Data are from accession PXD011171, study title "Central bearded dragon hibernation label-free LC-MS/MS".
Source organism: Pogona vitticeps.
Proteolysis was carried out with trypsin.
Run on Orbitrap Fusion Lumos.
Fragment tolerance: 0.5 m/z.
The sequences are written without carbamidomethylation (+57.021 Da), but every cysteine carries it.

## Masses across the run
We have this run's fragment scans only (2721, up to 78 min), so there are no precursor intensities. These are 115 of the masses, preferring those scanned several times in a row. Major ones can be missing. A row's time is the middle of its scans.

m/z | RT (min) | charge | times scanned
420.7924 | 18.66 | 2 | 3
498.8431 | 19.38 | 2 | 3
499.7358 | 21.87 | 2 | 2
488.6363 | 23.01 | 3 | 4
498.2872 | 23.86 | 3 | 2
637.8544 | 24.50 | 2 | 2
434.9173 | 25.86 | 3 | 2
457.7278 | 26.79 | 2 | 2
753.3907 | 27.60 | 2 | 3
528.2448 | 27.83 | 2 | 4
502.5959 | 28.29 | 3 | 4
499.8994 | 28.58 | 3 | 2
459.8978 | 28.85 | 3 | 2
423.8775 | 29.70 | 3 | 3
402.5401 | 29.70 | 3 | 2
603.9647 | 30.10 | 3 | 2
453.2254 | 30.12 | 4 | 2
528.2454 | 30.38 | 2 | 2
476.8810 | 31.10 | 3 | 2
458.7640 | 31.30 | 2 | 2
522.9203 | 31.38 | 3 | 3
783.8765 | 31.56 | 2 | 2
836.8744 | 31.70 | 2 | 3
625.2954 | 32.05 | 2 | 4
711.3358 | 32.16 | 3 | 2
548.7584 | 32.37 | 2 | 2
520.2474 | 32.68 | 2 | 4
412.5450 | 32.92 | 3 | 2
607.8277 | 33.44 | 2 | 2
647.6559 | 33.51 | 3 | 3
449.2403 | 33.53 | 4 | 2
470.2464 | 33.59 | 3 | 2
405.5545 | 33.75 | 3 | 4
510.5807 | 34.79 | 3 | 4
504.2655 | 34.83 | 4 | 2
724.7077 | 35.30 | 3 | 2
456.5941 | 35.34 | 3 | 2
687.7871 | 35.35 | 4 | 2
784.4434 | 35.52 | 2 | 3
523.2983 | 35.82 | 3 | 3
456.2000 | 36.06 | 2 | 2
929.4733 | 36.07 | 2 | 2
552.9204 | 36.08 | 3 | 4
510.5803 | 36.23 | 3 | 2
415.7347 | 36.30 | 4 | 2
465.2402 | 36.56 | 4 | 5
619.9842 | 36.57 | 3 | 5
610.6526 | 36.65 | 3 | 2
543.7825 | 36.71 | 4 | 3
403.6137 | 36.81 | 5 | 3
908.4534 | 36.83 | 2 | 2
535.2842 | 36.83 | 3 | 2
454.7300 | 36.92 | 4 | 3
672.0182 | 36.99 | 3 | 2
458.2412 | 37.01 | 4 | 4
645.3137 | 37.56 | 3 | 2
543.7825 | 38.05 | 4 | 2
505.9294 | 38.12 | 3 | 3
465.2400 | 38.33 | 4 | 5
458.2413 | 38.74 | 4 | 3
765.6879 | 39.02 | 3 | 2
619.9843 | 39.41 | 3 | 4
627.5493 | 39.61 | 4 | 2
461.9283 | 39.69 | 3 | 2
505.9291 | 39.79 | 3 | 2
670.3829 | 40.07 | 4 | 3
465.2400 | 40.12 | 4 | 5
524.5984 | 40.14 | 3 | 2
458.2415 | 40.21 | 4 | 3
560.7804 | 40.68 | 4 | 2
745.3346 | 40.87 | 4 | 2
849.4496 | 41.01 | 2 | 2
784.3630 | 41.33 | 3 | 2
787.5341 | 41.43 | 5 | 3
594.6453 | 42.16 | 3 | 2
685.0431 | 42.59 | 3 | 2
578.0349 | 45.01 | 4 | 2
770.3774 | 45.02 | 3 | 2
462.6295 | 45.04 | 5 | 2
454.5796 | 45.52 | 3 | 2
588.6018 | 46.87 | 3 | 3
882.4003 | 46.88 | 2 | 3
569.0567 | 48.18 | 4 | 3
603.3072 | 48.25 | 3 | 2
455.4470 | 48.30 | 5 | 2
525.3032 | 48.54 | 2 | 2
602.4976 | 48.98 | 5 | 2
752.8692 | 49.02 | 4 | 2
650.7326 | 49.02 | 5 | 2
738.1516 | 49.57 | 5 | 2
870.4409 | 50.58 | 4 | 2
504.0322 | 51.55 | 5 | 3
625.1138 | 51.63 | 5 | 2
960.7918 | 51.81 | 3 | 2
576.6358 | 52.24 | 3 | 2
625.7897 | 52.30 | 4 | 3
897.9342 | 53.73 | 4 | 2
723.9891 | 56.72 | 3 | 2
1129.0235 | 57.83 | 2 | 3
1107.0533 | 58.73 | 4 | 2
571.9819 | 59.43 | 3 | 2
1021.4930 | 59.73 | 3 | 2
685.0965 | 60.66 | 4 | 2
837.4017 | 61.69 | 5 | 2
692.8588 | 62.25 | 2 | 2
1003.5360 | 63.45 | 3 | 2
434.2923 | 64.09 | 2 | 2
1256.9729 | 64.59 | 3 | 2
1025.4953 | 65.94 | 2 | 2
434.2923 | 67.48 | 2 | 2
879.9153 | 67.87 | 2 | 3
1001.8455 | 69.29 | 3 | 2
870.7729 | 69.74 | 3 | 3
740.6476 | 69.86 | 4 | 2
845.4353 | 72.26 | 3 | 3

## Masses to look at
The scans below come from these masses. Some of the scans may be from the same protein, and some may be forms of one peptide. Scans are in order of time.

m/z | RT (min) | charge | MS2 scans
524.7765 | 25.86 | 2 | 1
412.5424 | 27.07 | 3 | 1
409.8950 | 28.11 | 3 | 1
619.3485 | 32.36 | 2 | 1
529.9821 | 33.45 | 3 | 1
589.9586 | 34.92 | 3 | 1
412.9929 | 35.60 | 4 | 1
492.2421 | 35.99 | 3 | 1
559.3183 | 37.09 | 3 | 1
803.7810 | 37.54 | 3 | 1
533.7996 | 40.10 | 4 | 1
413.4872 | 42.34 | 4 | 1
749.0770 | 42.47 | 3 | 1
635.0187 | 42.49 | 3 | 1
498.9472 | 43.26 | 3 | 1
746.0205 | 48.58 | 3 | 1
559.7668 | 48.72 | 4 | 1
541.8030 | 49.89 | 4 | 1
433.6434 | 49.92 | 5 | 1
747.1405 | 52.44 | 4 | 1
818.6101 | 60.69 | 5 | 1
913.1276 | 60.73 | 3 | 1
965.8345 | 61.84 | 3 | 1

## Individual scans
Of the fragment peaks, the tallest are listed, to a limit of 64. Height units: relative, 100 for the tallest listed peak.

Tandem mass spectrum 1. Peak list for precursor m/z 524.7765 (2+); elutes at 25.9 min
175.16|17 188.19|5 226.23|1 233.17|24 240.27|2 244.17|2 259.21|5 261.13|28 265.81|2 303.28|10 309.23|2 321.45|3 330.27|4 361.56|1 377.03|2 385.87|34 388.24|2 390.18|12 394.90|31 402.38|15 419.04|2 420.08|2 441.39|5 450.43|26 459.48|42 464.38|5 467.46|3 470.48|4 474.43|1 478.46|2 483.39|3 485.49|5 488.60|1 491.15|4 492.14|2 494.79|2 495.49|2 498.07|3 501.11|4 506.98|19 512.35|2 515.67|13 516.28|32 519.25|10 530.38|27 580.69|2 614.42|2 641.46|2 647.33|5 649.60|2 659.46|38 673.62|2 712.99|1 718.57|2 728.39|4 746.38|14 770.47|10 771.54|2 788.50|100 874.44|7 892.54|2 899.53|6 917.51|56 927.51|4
Sequences that fit:
1) MEEEKVKR [99%]
Peak annotations: 175.16: y1+, 233.17: a2+, 261.13: b2+, 303.28: y2+, 330.27: y5++, 385.87: y6-H2O++, 390.18: b3+, 394.90: y6++, 402.38: y3+, 450.43: y7-H2O++, 459.48: y7++, 501.11: b4-H2O+, 515.67: prec-H2O++, 519.25: b4+, 530.38: y4+, 641.46: y5-H2O+, 647.33: b5+, 659.46: y5+, 728.39: b6-H2O+, 746.38: b6+, 770.47: y6-H2O+, 788.50: y6+, 874.44: b7+, 899.53: y7-H2O+, 917.51: y7+

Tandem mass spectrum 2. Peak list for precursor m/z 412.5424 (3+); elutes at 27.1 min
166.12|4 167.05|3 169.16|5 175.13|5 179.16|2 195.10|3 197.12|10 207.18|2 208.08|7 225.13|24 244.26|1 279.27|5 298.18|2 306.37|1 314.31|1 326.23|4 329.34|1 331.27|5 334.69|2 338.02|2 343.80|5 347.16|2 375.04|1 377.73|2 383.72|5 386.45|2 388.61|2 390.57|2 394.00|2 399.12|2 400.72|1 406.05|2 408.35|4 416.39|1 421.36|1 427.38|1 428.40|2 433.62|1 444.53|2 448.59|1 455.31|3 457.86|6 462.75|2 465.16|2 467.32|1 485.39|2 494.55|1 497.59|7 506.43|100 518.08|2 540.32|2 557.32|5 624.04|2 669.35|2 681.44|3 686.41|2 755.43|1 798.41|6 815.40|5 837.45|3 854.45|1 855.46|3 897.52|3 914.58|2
Sequences that fit:
1) SHPVEEPERR [99%]
Peak annotations: 166.12: y2++, 175.13: y1+, 197.12: a2+, 207.18: b2-H2O+, 225.13: b2+, 279.27: y4++, 331.27: y2+, 334.69: y5-H2O++, 343.80: y5++, 408.35: y6++, 457.86: y7++, 506.43: y8++, 540.32: y4-NH3+, 557.32: y4+, 686.41: y5+, 798.41: y6-NH3+, 815.40: y6+

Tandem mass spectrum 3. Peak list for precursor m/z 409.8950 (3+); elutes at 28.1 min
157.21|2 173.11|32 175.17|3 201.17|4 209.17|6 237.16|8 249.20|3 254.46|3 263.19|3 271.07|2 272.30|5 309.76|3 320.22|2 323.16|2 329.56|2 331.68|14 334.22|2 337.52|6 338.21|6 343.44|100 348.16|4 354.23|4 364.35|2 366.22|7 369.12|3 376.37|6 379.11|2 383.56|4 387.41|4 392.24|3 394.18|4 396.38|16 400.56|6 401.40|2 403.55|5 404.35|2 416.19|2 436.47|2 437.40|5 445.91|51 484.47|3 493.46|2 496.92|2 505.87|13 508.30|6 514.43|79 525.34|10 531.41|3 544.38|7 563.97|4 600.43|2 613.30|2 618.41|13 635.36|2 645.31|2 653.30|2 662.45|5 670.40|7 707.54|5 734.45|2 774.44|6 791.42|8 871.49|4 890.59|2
Sequences that fit:
1) TVHVEHPRPR [99%]
Peak annotations: 173.11: a2+, 175.17: y1+, 201.17: b2+, 272.30: y2+, 331.68: y5++, 338.21: b3+, 343.44: y8+++ or b6-H2O++, 396.38: y6++, 445.91: y7++, 508.30: y4-NH3+, 514.43: y8++, 525.34: y4+, 563.97: y9++, 662.45: y5+, 791.42: y6+, 890.59: y7+

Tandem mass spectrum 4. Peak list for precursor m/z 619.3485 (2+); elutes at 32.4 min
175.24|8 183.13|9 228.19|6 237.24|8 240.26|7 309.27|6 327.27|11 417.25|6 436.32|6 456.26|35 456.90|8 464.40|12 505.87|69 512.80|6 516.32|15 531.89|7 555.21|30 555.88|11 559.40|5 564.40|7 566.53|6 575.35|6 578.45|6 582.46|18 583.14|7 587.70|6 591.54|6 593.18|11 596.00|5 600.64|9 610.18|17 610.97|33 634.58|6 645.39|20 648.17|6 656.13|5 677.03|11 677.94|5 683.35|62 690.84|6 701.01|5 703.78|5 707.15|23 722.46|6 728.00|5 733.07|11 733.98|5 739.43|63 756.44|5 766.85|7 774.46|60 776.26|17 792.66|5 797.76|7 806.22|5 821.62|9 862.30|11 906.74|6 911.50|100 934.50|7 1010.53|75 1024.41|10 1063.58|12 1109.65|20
Sequences that fit:
1) KVVHEEVIER [99%]
Peak annotations: 175.24: y1+, 228.19: b2+, 309.27: b3-H2O+, 327.27: b3+, 417.25: y3+, 436.32: a4+, 456.26: y7++, 464.40: b4+, 505.87: y8++, 516.32: y4+, 555.21: y9++, 575.35: b5-H2O+, 610.18: prec-H2O++, 645.39: y5+, 722.46: b6+, 756.44: y6-H2O+, 774.46: y6+, 821.62: b7+, 911.50: y7+, 934.50: b8+, 1010.53: y8+, 1063.58: b9+, 1109.65: y9+

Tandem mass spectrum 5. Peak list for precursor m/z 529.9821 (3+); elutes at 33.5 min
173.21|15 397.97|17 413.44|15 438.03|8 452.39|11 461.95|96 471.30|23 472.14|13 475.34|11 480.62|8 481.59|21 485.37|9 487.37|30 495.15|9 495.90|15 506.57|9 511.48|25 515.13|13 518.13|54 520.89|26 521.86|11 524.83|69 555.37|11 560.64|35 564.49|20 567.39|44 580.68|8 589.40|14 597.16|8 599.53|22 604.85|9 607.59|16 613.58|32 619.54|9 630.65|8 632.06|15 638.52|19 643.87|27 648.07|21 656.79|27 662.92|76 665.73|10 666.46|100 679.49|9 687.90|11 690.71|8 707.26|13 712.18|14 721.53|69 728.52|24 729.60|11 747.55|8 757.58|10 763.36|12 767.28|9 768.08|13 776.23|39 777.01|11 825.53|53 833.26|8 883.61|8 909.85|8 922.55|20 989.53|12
Sequences that fit:
1) IRAPEVPPEKPARK [99%]
Peak annotations: 413.44: y7++, 461.95: y8++, 471.30: y4+, 511.48: y9++, 567.39: b5+, 599.53: y5+, 666.46: b6+, 721.53: b13++, 728.52: y6+, 729.60: y6+ isotope, 825.53: y7+, 922.55: y8+, 989.53: b9+

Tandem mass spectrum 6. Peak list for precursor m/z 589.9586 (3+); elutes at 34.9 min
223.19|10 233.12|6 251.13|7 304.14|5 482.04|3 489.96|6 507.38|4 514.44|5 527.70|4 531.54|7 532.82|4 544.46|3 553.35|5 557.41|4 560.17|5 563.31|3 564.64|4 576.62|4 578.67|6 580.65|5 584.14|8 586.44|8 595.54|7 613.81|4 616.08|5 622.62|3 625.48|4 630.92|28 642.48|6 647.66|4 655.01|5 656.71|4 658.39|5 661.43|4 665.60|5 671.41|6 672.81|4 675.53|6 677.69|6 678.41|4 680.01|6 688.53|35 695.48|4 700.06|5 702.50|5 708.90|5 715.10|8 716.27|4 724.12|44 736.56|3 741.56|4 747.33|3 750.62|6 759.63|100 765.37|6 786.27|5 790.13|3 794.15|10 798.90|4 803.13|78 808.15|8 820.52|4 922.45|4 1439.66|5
Sequences that fit:
1) YSAADAQVTADESKRR [99%]
Peak annotations: 223.19: a2+, 233.12: b2-H2O+, 251.13: b2+, 304.14: b3-H2O+, 482.04: y8++, 531.54: y9++, 586.44: y10-H2O++, 595.54: y10++, 630.92: y11++, 658.39: y5-NH3+, 675.53: y5+, 688.53: y12++, 724.12: y13++, 759.63: y14++, 794.15: y15-H2O++, 803.13: y15++

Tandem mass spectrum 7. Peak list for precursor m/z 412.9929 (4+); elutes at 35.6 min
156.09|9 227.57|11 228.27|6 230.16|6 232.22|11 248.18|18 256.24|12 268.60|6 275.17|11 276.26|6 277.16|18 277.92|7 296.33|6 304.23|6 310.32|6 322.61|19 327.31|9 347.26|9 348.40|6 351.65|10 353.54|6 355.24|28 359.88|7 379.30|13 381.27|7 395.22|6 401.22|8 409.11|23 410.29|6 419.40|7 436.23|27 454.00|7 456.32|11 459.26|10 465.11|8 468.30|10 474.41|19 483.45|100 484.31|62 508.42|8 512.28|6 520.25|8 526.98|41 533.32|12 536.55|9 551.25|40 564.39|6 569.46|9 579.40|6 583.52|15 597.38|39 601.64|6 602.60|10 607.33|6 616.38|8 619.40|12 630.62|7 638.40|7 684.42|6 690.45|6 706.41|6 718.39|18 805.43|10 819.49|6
Sequences that fit:
1) RVVELSPERHVVTK [99%]
Peak annotations: 228.27: a2+, 230.16: y2-H2O+, 248.18: y2+, 256.24: b2+, 327.31: a3+, 347.26: y3+, 355.24: b3+, 468.30: b12+++, 474.41: y8-H2O++, 483.45: y8++, 526.98: y9++, 579.40: b5-H2O+, 583.52: y10++ or y5+, 597.38: b5+, 602.60: b10++, 684.42: b6+

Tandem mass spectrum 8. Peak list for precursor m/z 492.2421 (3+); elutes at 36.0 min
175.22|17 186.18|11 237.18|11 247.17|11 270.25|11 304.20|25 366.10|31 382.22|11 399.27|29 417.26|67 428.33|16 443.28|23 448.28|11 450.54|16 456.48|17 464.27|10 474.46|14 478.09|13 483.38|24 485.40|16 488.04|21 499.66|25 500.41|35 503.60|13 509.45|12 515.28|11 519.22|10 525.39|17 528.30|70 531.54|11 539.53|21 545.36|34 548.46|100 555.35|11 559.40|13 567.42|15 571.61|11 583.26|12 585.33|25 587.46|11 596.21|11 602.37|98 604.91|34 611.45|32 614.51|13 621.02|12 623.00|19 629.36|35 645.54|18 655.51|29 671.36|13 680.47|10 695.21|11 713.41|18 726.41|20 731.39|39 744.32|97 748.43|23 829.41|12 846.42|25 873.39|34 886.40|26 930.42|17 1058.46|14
Sequences that fit:
1) RLEETDEGQLER [99%]
Peak annotations: 175.22: y1+, 270.25: b2+, 304.20: y2+, 366.10: y6++, 382.22: b3-NH3+, 399.27: b3+, 417.26: y3+, 428.33: b7-H2O++, 474.46: y8++, 528.30: b4+, 545.36: y4+, 585.33: y5-NH3+, 602.37: y5+, 629.36: b5+, 713.41: y6-H2O+, 726.41: b6-H2O+, 731.39: y6+, 744.32: b6+, 829.41: y7-NH3+, 846.42: y7+, 873.39: b7+, 930.42: b8+, 1058.46: b9+

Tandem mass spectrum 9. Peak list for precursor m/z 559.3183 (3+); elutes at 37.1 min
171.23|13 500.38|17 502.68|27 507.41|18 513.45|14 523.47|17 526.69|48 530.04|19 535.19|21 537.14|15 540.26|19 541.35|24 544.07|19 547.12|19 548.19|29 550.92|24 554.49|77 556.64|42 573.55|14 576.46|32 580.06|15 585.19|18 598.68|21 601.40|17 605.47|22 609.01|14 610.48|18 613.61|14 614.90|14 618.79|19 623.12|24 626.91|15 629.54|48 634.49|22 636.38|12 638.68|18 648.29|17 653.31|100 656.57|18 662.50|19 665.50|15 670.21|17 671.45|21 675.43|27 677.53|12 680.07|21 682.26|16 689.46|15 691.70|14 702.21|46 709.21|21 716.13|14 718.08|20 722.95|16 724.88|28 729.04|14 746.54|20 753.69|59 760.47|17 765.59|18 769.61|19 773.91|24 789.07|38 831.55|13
Sequences that fit:
1) VAAAKKTEMAVSTQIK [99%]
Peak annotations: 171.23: b2+, 526.69: y15+++, 550.92: b11++, 554.49: y10++, 576.46: y5+, 675.43: y6+, 709.21: b14++ or y13-H2O++, 718.08: y13++, 746.54: y7+, 753.69: y14++, 765.59: b15++, 789.07: y15++

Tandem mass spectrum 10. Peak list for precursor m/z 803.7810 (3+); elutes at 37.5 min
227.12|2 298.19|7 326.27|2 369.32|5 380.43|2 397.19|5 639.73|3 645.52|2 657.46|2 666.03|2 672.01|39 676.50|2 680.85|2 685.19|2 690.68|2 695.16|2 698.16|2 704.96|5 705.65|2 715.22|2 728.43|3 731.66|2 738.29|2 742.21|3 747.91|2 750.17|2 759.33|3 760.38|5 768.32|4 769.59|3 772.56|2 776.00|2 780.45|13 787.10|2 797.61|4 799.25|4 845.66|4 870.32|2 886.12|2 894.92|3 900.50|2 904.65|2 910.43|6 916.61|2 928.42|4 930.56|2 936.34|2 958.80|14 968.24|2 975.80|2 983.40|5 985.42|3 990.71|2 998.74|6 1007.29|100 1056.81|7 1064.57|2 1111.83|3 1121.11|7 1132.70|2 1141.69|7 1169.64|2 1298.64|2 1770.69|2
Sequences that fit:
1) APEVPPEKPARKVVHEEVIER [90%]
Peak annotations: 298.19: b3+, 397.19: b4+, 645.52: y5+, 672.01: y17+++, 704.96: y18+++, 747.91: y19+++, 750.17: b14++, 780.45: y20+++, 845.66: y14++, 928.42: b9-NH3+, 958.80: y16++, 1007.29: y17++, 1056.81: y18++, 1121.11: y19++

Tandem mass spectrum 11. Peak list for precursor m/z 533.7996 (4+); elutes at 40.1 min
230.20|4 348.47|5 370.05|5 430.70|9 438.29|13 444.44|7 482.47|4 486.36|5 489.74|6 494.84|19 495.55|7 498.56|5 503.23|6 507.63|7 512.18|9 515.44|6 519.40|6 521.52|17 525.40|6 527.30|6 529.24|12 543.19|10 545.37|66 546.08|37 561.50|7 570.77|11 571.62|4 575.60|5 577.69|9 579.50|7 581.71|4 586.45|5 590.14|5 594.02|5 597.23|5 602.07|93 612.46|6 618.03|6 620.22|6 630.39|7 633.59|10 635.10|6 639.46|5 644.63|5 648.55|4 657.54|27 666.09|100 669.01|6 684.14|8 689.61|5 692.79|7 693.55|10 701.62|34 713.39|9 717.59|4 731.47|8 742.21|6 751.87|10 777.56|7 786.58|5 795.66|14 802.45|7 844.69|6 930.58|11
Sequences that fit:
1) TKTIVSTAQITQTTQRQAR [99%]
Peak annotations: 230.20: b2+, 430.70: y7++, 494.84: y8++, 512.18: y4-H2O+, 525.40: b5-H2O+, 543.19: b5+, 545.37: y9++, 602.07: y10++, 630.39: b6+, 666.09: y11++, 701.62: y12++, 713.39: b7-H2O+, 731.47: b7+, 751.87: y13++, 795.66: y14++, 802.45: b8+, 930.58: b9+

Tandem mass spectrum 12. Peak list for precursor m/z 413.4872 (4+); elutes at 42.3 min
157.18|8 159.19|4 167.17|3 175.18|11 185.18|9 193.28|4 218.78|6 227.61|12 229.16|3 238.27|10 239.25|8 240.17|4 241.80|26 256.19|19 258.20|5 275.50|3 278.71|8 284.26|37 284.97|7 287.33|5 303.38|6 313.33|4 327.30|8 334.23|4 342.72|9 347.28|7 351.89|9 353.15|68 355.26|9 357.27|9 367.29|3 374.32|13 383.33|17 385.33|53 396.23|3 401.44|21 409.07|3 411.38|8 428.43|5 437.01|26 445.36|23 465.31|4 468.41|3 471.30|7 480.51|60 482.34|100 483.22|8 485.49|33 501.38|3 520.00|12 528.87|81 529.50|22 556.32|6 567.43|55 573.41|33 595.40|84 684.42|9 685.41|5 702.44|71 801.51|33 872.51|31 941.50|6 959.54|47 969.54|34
Sequences that fit:
1) VREPLPSAVEQAAKR [99%]
Peak annotations: 157.18: y1-H2O+, 175.18: y1+, 193.28: b3++, 238.27: b2-H2O+, 241.80: b4++, 256.19: b2+, 287.33: y5++, 303.38: y2+, 351.89: y6++, 353.15: y10+++, 357.27: a3+ or y3-NH3+, 367.29: b3-H2O+, 374.32: y3+, 385.33: b3+, 401.44: y7++, 437.01: y8++, 445.36: y4+, 465.31: b4-NH3+, 471.30: y9-H2O++, 480.51: y9++, 482.34: b4+, 483.22: b4+ isotope, 520.00: y10-H2O++, 528.87: y10++, 556.32: y5-NH3+, 567.43: a5+, 573.41: y5+, 595.40: b5+, 684.42: y6-H2O+, 702.44: y6+, 801.51: y7+, 872.51: y8+, 959.54: y9+

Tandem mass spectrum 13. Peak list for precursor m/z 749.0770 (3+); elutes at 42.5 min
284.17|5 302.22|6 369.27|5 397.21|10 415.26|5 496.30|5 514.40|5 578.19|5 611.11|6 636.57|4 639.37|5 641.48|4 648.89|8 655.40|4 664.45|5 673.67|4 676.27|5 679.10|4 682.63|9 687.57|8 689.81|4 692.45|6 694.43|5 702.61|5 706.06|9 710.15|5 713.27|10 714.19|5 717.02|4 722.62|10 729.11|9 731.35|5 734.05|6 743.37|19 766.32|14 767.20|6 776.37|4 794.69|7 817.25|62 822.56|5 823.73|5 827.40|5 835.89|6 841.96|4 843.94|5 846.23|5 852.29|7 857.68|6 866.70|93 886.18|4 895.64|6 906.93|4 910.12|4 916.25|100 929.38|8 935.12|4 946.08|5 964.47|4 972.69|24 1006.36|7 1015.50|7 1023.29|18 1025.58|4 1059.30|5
Sequences that fit:
1) EATIVVTSATGKAREQEVISR [99%]
Peak annotations: 284.17: b3-H2O+, 397.21: b4-H2O+, 415.26: b4+, 496.30: b5-H2O+, 514.40: b5+, 682.63: y19+++, 687.57: y12++, 706.06: y20+++, 713.27: y6-H2O+, 714.19: y6-H2O+ isotope, 722.62: y13++, 731.35: y6+, 743.37: prec-H2O+++, 766.32: y14++, 817.25: y15++, 866.70: y16++, 916.25: y17++, 972.69: y18++, 1023.29: y19++

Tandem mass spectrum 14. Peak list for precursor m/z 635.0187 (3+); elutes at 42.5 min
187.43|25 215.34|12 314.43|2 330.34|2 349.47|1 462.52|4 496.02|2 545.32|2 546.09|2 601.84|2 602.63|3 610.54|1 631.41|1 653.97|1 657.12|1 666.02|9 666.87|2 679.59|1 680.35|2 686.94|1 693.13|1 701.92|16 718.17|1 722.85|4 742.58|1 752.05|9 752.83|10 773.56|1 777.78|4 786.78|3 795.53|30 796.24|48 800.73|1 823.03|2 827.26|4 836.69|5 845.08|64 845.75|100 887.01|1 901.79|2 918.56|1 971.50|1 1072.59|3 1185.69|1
Compared with scan 11, this peptide measures about 229.14 Da lighter. Recurring here: that scan's y10++, y11++, y13++ and y14++.
Sequences that fit:
1) TIVSTAQITQTTQRQAR [99%]
Peak annotations: 187.43: y3++ or a2+, 215.34: b2+, 601.84: y10++, 666.02: y11++, 752.05: y13++, 795.53: y14++, 845.08: y15++, 1072.59: y9-NH3+

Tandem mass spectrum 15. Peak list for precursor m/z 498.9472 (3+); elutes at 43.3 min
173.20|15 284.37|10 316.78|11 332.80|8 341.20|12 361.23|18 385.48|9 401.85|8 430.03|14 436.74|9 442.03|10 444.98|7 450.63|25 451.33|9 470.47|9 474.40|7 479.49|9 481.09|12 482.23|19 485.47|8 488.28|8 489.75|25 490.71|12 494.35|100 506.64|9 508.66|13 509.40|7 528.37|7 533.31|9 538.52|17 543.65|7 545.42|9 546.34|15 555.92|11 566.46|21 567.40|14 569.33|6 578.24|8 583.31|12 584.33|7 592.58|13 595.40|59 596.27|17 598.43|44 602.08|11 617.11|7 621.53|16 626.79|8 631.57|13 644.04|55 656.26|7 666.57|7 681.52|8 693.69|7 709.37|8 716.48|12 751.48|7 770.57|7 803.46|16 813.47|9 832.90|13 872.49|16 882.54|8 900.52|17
Relative to scan 12, the neutral mass is about 156.10 Da lighter. Shared peaks include that scan's b4+ and b5+. Moved by the same mass: that scan's y6+ to 546.34 (y5+ here), y8+ to 716.48 (y7+ here), y9+ to 803.46 (y8+ here).
Sequences that fit:
1) VREPLPSAVEQAAK [90%]
Peak annotations: 482.23: b4+, 528.37: y5-H2O+, 546.34: y5+, 555.92: y11++, 595.40: b5+, 596.27: b5+ isotope, 716.48: y7+, 803.46: y8+, 882.54: y9-H2O+, 900.52: y9+

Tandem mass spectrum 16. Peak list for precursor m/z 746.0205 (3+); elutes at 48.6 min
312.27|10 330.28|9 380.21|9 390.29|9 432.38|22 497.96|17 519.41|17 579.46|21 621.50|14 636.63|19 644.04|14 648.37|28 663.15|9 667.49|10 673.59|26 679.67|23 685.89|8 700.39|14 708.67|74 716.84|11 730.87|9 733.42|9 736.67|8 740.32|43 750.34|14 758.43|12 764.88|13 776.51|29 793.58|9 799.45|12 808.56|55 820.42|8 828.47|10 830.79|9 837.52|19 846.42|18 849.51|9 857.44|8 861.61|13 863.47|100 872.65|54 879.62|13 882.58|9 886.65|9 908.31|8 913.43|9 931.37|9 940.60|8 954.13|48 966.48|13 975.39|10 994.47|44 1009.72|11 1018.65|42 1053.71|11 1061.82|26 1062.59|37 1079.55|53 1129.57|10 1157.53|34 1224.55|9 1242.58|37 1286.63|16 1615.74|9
Sequences that fit:
1) LSEYKSELEYMSQEEKSR [99%]
Peak annotations: 312.27: b3-H2O+, 330.28: b3+, 390.29: y3+, 432.38: y7++, 497.96: y8++, 519.41: y4+, 579.46: y9++, 636.63: y15+++, 644.04: y10++, 648.37: y5+, 679.67: y16+++, 700.39: y11++, 708.67: y17+++, 730.87: b12++, 740.32: prec-H2O+++, 758.43: y6-H2O+, 764.88: y12++, 776.51: y6+, 799.45: y13-H2O++, 808.56: y13++, 820.42: b7-NH3+, 837.52: b7+, 846.42: y7-NH3+, 863.47: y7+, 872.65: y14++, 954.13: y15++, 994.47: y8+, 1009.72: y16-H2O++, 1018.65: y16++, 1079.55: b9+, 1157.53: y9+, 1242.58: b10+, 1286.63: y10+, 1615.74: y13+

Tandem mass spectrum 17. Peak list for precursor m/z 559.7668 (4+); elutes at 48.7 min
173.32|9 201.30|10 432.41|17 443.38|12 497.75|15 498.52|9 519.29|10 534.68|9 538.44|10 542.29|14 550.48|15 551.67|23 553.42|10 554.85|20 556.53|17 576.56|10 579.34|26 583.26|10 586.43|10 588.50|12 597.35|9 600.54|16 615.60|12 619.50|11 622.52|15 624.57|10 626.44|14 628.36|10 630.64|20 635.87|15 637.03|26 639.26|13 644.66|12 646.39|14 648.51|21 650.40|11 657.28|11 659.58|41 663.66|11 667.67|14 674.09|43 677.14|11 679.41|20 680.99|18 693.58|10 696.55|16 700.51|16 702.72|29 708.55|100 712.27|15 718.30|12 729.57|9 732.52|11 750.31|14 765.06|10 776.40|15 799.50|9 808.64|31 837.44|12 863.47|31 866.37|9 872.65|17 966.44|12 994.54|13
Same neutral mass as scan 16, in a different charge state and at about the same time. The peaks in common include that scan's y6+, y7+, y8+, y9++, y11++, y12++, y13++ and y14++.
Sequences that fit:
1) LSEYKSELEYMSQEEKSR [98%]
Peak annotations: 173.32: a2+, 201.30: b2+, 519.29: y4+, 579.34: y9++, 648.51: y5+, 700.51: y11++, 708.55: b6+ or y17+++, 765.06: y12++, 776.40: y6+, 808.64: y13++, 837.44: b7+, 863.47: y7+, 872.65: y14++, 994.54: y8+

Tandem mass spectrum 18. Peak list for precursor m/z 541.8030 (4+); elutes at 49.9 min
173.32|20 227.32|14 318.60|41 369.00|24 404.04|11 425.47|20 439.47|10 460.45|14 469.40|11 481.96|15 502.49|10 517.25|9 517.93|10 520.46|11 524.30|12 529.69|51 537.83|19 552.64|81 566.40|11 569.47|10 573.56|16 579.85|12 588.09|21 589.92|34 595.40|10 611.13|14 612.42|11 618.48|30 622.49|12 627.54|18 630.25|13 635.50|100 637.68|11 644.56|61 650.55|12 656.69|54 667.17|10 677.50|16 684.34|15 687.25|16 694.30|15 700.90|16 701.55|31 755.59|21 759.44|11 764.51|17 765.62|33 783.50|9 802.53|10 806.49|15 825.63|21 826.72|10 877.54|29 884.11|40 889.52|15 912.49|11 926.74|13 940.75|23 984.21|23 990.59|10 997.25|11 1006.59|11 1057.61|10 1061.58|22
Sequences that fit:
1) GTYRAKEIAAPELEPLHLR [99%]
Peak annotations: 318.60: y5++, 404.04: b7++, 439.47: y7++, 460.45: b8++, 552.64: y9++, 579.85: b11++, 588.09: y10++, 635.50: y5+, 644.56: b12++, 677.50: b6+, 700.90: b13++, 764.51: y6+, 765.62: b14++, 806.49: b7+, 877.54: y7+, 990.59: b9+, 1006.59: y8+, 1061.58: b10+

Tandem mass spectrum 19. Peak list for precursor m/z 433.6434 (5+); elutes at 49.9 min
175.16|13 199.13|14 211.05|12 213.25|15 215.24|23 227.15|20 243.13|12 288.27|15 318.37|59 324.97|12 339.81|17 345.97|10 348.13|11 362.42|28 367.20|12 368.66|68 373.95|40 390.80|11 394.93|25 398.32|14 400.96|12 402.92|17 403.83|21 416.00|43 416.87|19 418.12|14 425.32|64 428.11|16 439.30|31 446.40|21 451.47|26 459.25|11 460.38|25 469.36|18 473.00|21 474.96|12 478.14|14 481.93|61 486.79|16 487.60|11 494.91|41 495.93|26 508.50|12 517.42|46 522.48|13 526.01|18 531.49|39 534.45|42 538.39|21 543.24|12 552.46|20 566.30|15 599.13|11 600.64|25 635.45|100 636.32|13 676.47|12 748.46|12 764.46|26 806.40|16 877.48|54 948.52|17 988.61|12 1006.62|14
Same neutral mass as scan 18, in a different charge state and at about the same time. The peaks in common include that scan's b7++, y5+, y5++, y6+, y7+, y7++, y8+ and y9++.
Sequences that fit:
1) GTYRAKEIAAPELEPLHLR [99%]
Peak annotations: 175.16: y1+, 213.25: y3++, 288.27: y2+, 318.37: y5++, 368.66: y9+++, 403.83: b7++, 416.00: y11+++, 425.32: y3+, 439.30: y7++, 486.79: b9-H2O++, 522.48: b10-H2O++, 531.49: b10++, 538.39: y4+, 552.46: y9++, 635.45: y5+, 636.32: y5+ isotope, 764.46: y6+, 806.40: b7+, 877.48: y7+, 988.61: y8-H2O+, 1006.62: y8+

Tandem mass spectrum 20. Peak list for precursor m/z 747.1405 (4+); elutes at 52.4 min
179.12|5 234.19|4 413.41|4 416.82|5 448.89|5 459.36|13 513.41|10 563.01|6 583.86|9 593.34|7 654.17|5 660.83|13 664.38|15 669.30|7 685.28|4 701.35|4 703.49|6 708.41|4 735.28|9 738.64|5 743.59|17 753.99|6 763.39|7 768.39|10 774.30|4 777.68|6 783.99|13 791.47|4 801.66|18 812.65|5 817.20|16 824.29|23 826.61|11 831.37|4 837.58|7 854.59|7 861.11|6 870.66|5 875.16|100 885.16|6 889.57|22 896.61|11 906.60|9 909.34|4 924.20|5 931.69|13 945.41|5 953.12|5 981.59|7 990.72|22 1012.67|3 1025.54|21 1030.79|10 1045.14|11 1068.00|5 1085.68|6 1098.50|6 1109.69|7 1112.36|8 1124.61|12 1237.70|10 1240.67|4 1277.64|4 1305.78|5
Sequences that fit:
1) KAQAGAAAVGAEVLPPWKQEGYVATSETR [99%]
Peak annotations: 413.41: b10++, 448.89: b11++, 513.41: b12++, 563.01: b13++, 583.86: y15+++, 593.34: y5+, 664.38: y6+, 669.30: b8+, 763.39: y7+, 768.39: b9+, 826.61: y14++, 875.16: y15++, 896.61: b11+, 931.69: y16++, 1025.54: b12+, 1030.79: b21++, 1109.69: y20++, 1112.36: b22++, 1124.61: b13+, 1237.70: b14+, 1240.67: y11+

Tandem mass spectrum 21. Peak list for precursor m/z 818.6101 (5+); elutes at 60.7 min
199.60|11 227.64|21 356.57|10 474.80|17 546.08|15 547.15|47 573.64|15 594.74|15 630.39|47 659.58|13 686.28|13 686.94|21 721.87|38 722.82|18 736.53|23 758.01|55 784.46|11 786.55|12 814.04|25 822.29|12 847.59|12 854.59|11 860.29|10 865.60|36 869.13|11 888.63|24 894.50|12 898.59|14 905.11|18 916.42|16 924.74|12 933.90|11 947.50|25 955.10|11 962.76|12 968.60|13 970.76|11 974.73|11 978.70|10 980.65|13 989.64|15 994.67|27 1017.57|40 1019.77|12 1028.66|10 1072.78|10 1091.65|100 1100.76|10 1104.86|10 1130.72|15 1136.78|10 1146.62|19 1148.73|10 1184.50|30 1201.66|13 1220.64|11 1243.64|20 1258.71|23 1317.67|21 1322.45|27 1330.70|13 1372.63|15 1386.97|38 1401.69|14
Sequences that fit:
1) KHISVHQDLEAIAALEPERASAFEEPEPEEYVAEVR [90%]
Peak annotations: 573.64: y5+, 594.74: b10++, 659.58: y11++, 721.87: b13++, 736.53: y6+, 814.04: b15++, 847.59: y7-H2O+, 865.60: y7+, 994.67: y8+, 1091.65: y9+, 1148.73: b21++, 1184.50: b22++, 1220.64: y10+, 1258.71: b11+, 1317.67: y11+, 1322.45: b24++, 1386.97: b25++

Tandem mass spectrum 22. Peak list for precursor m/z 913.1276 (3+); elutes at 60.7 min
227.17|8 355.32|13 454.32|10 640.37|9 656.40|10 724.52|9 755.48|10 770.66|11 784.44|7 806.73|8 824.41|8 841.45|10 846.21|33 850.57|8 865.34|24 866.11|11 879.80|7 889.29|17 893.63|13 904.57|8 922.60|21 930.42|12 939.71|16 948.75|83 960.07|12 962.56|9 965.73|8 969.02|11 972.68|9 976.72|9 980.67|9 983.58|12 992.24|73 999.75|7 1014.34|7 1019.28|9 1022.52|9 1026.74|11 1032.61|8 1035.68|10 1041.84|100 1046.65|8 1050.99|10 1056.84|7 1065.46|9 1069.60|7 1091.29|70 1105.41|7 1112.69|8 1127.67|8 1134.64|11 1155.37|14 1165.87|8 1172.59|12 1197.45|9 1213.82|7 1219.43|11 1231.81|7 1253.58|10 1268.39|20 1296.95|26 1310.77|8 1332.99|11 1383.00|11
Sequences that fit:
1) AMPEKVVSPPFPFVETAADTYERR [90%]
Peak annotations: 656.40: b6+, 724.52: y5+, 755.48: b7+, 770.66: y20+++, 824.41: b8-H2O+, 846.21: y22+++, 948.75: y16++, 992.24: y17++, 1041.84: y18++, 1065.46: y9-NH3+, 1091.29: y19++, 1155.37: y20++, 1219.43: y21++, 1268.39: y22++, 1310.77: y11+

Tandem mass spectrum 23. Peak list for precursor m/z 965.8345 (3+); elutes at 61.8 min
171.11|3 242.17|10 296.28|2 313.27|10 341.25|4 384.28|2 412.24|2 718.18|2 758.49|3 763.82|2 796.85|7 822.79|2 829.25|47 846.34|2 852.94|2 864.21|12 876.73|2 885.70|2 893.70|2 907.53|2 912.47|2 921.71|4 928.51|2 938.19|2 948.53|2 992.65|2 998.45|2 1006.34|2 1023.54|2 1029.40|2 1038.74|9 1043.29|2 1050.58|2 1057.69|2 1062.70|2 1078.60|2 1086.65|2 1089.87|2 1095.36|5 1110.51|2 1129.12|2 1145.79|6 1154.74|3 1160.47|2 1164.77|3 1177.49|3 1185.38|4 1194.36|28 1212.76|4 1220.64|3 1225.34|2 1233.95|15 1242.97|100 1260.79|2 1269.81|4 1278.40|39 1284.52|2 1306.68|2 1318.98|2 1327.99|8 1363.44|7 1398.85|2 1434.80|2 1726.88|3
Sequences that fit:
1) VAAVAPPTLYADYEKEYEREQALIR [99%]
Peak annotations: 171.11: b2+, 242.17: b3+, 313.27: a4+, 341.25: b4+, 412.24: b5+, 829.25: y20+++, 864.21: y13++, 921.71: y14++, 1029.40: y16-H2O++, 1038.74: y16++, 1095.36: y17++, 1145.79: y18++, 1177.49: y9+, 1194.36: y19++, 1212.76: b21++, 1233.95: y20-H2O++ or y20-NH3++, 1242.97: y20++, 1278.40: y21++, 1306.68: y10+, 1327.99: y22++, 1363.44: y23++, 1398.85: y24++, 1434.80: y11+, 1726.88: y13+

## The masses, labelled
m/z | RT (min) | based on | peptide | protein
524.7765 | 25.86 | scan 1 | MEEEKVKR | TTN
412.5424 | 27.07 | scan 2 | SHPVEEPERR | TTN
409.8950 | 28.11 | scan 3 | TVHVEHPRPR | TTN
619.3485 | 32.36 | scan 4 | KVVHEEVIER | TTN
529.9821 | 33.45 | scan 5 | IRAPEVPPEKPARK | TTN
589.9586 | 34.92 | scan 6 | YSAADAQVTADESKRR | TTN
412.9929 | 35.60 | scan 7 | RVVELSPERHVVTK | TTN
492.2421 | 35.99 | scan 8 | RLEETDEGQLER | TTN
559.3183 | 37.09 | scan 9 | VAAAKKTEMAVSTQIK | TTN
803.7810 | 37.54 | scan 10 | APEVPPEKPARKVVHEEVIER | TTN
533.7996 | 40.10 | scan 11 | TKTIVSTAQITQTTQRQAR | TTN
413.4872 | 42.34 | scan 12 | VREPLPSAVEQAAKR | TTN
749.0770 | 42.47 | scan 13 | EATIVVTSATGKAREQEVISR | TTN
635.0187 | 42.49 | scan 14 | TIVSTAQITQTTQRQAR | TTN
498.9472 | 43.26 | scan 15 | VREPLPSAVEQAAK | TTN
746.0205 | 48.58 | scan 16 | LSEYKSELEYMSQEEKSR | TTN
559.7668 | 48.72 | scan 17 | LSEYKSELEYMSQEEKSR | TTN
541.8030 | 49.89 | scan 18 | GTYRAKEIAAPELEPLHLR | TTN
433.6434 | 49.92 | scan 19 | GTYRAKEIAAPELEPLHLR | TTN
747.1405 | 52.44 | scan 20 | KAQAGAAAVGAEVLPPWKQEGYVATSETR | TTN
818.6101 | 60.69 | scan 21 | KHISVHQDLEAIAALEPERASAFEEPEPEEYVAEVR | TTN
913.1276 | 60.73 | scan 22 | AMPEKVVSPPFPFVETAADTYERR | TTN
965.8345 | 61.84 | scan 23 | VAAVAPPTLYADYEKEYEREQALIR | TTN

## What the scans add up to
- Scans 1, 2, 3, 4, 5, 6, 7, 8, 9, 10, 11, 12, 13, 14, 15, 16, 17, 18, 19, 20, 21, 22 and 23: 21 peptides of Titin (TTN, A0ABM5EUM0). These scans cover residues 205-223, 340-368, 448-462, 480-500, 713-726, 741-756, 766-775, 835-858, 1166-1190, 1389-1400, 1612-1630, 10317-10347, 12785-12820, 34217-34232, 34291-34308 and 34371-34380 of its 35318 residues.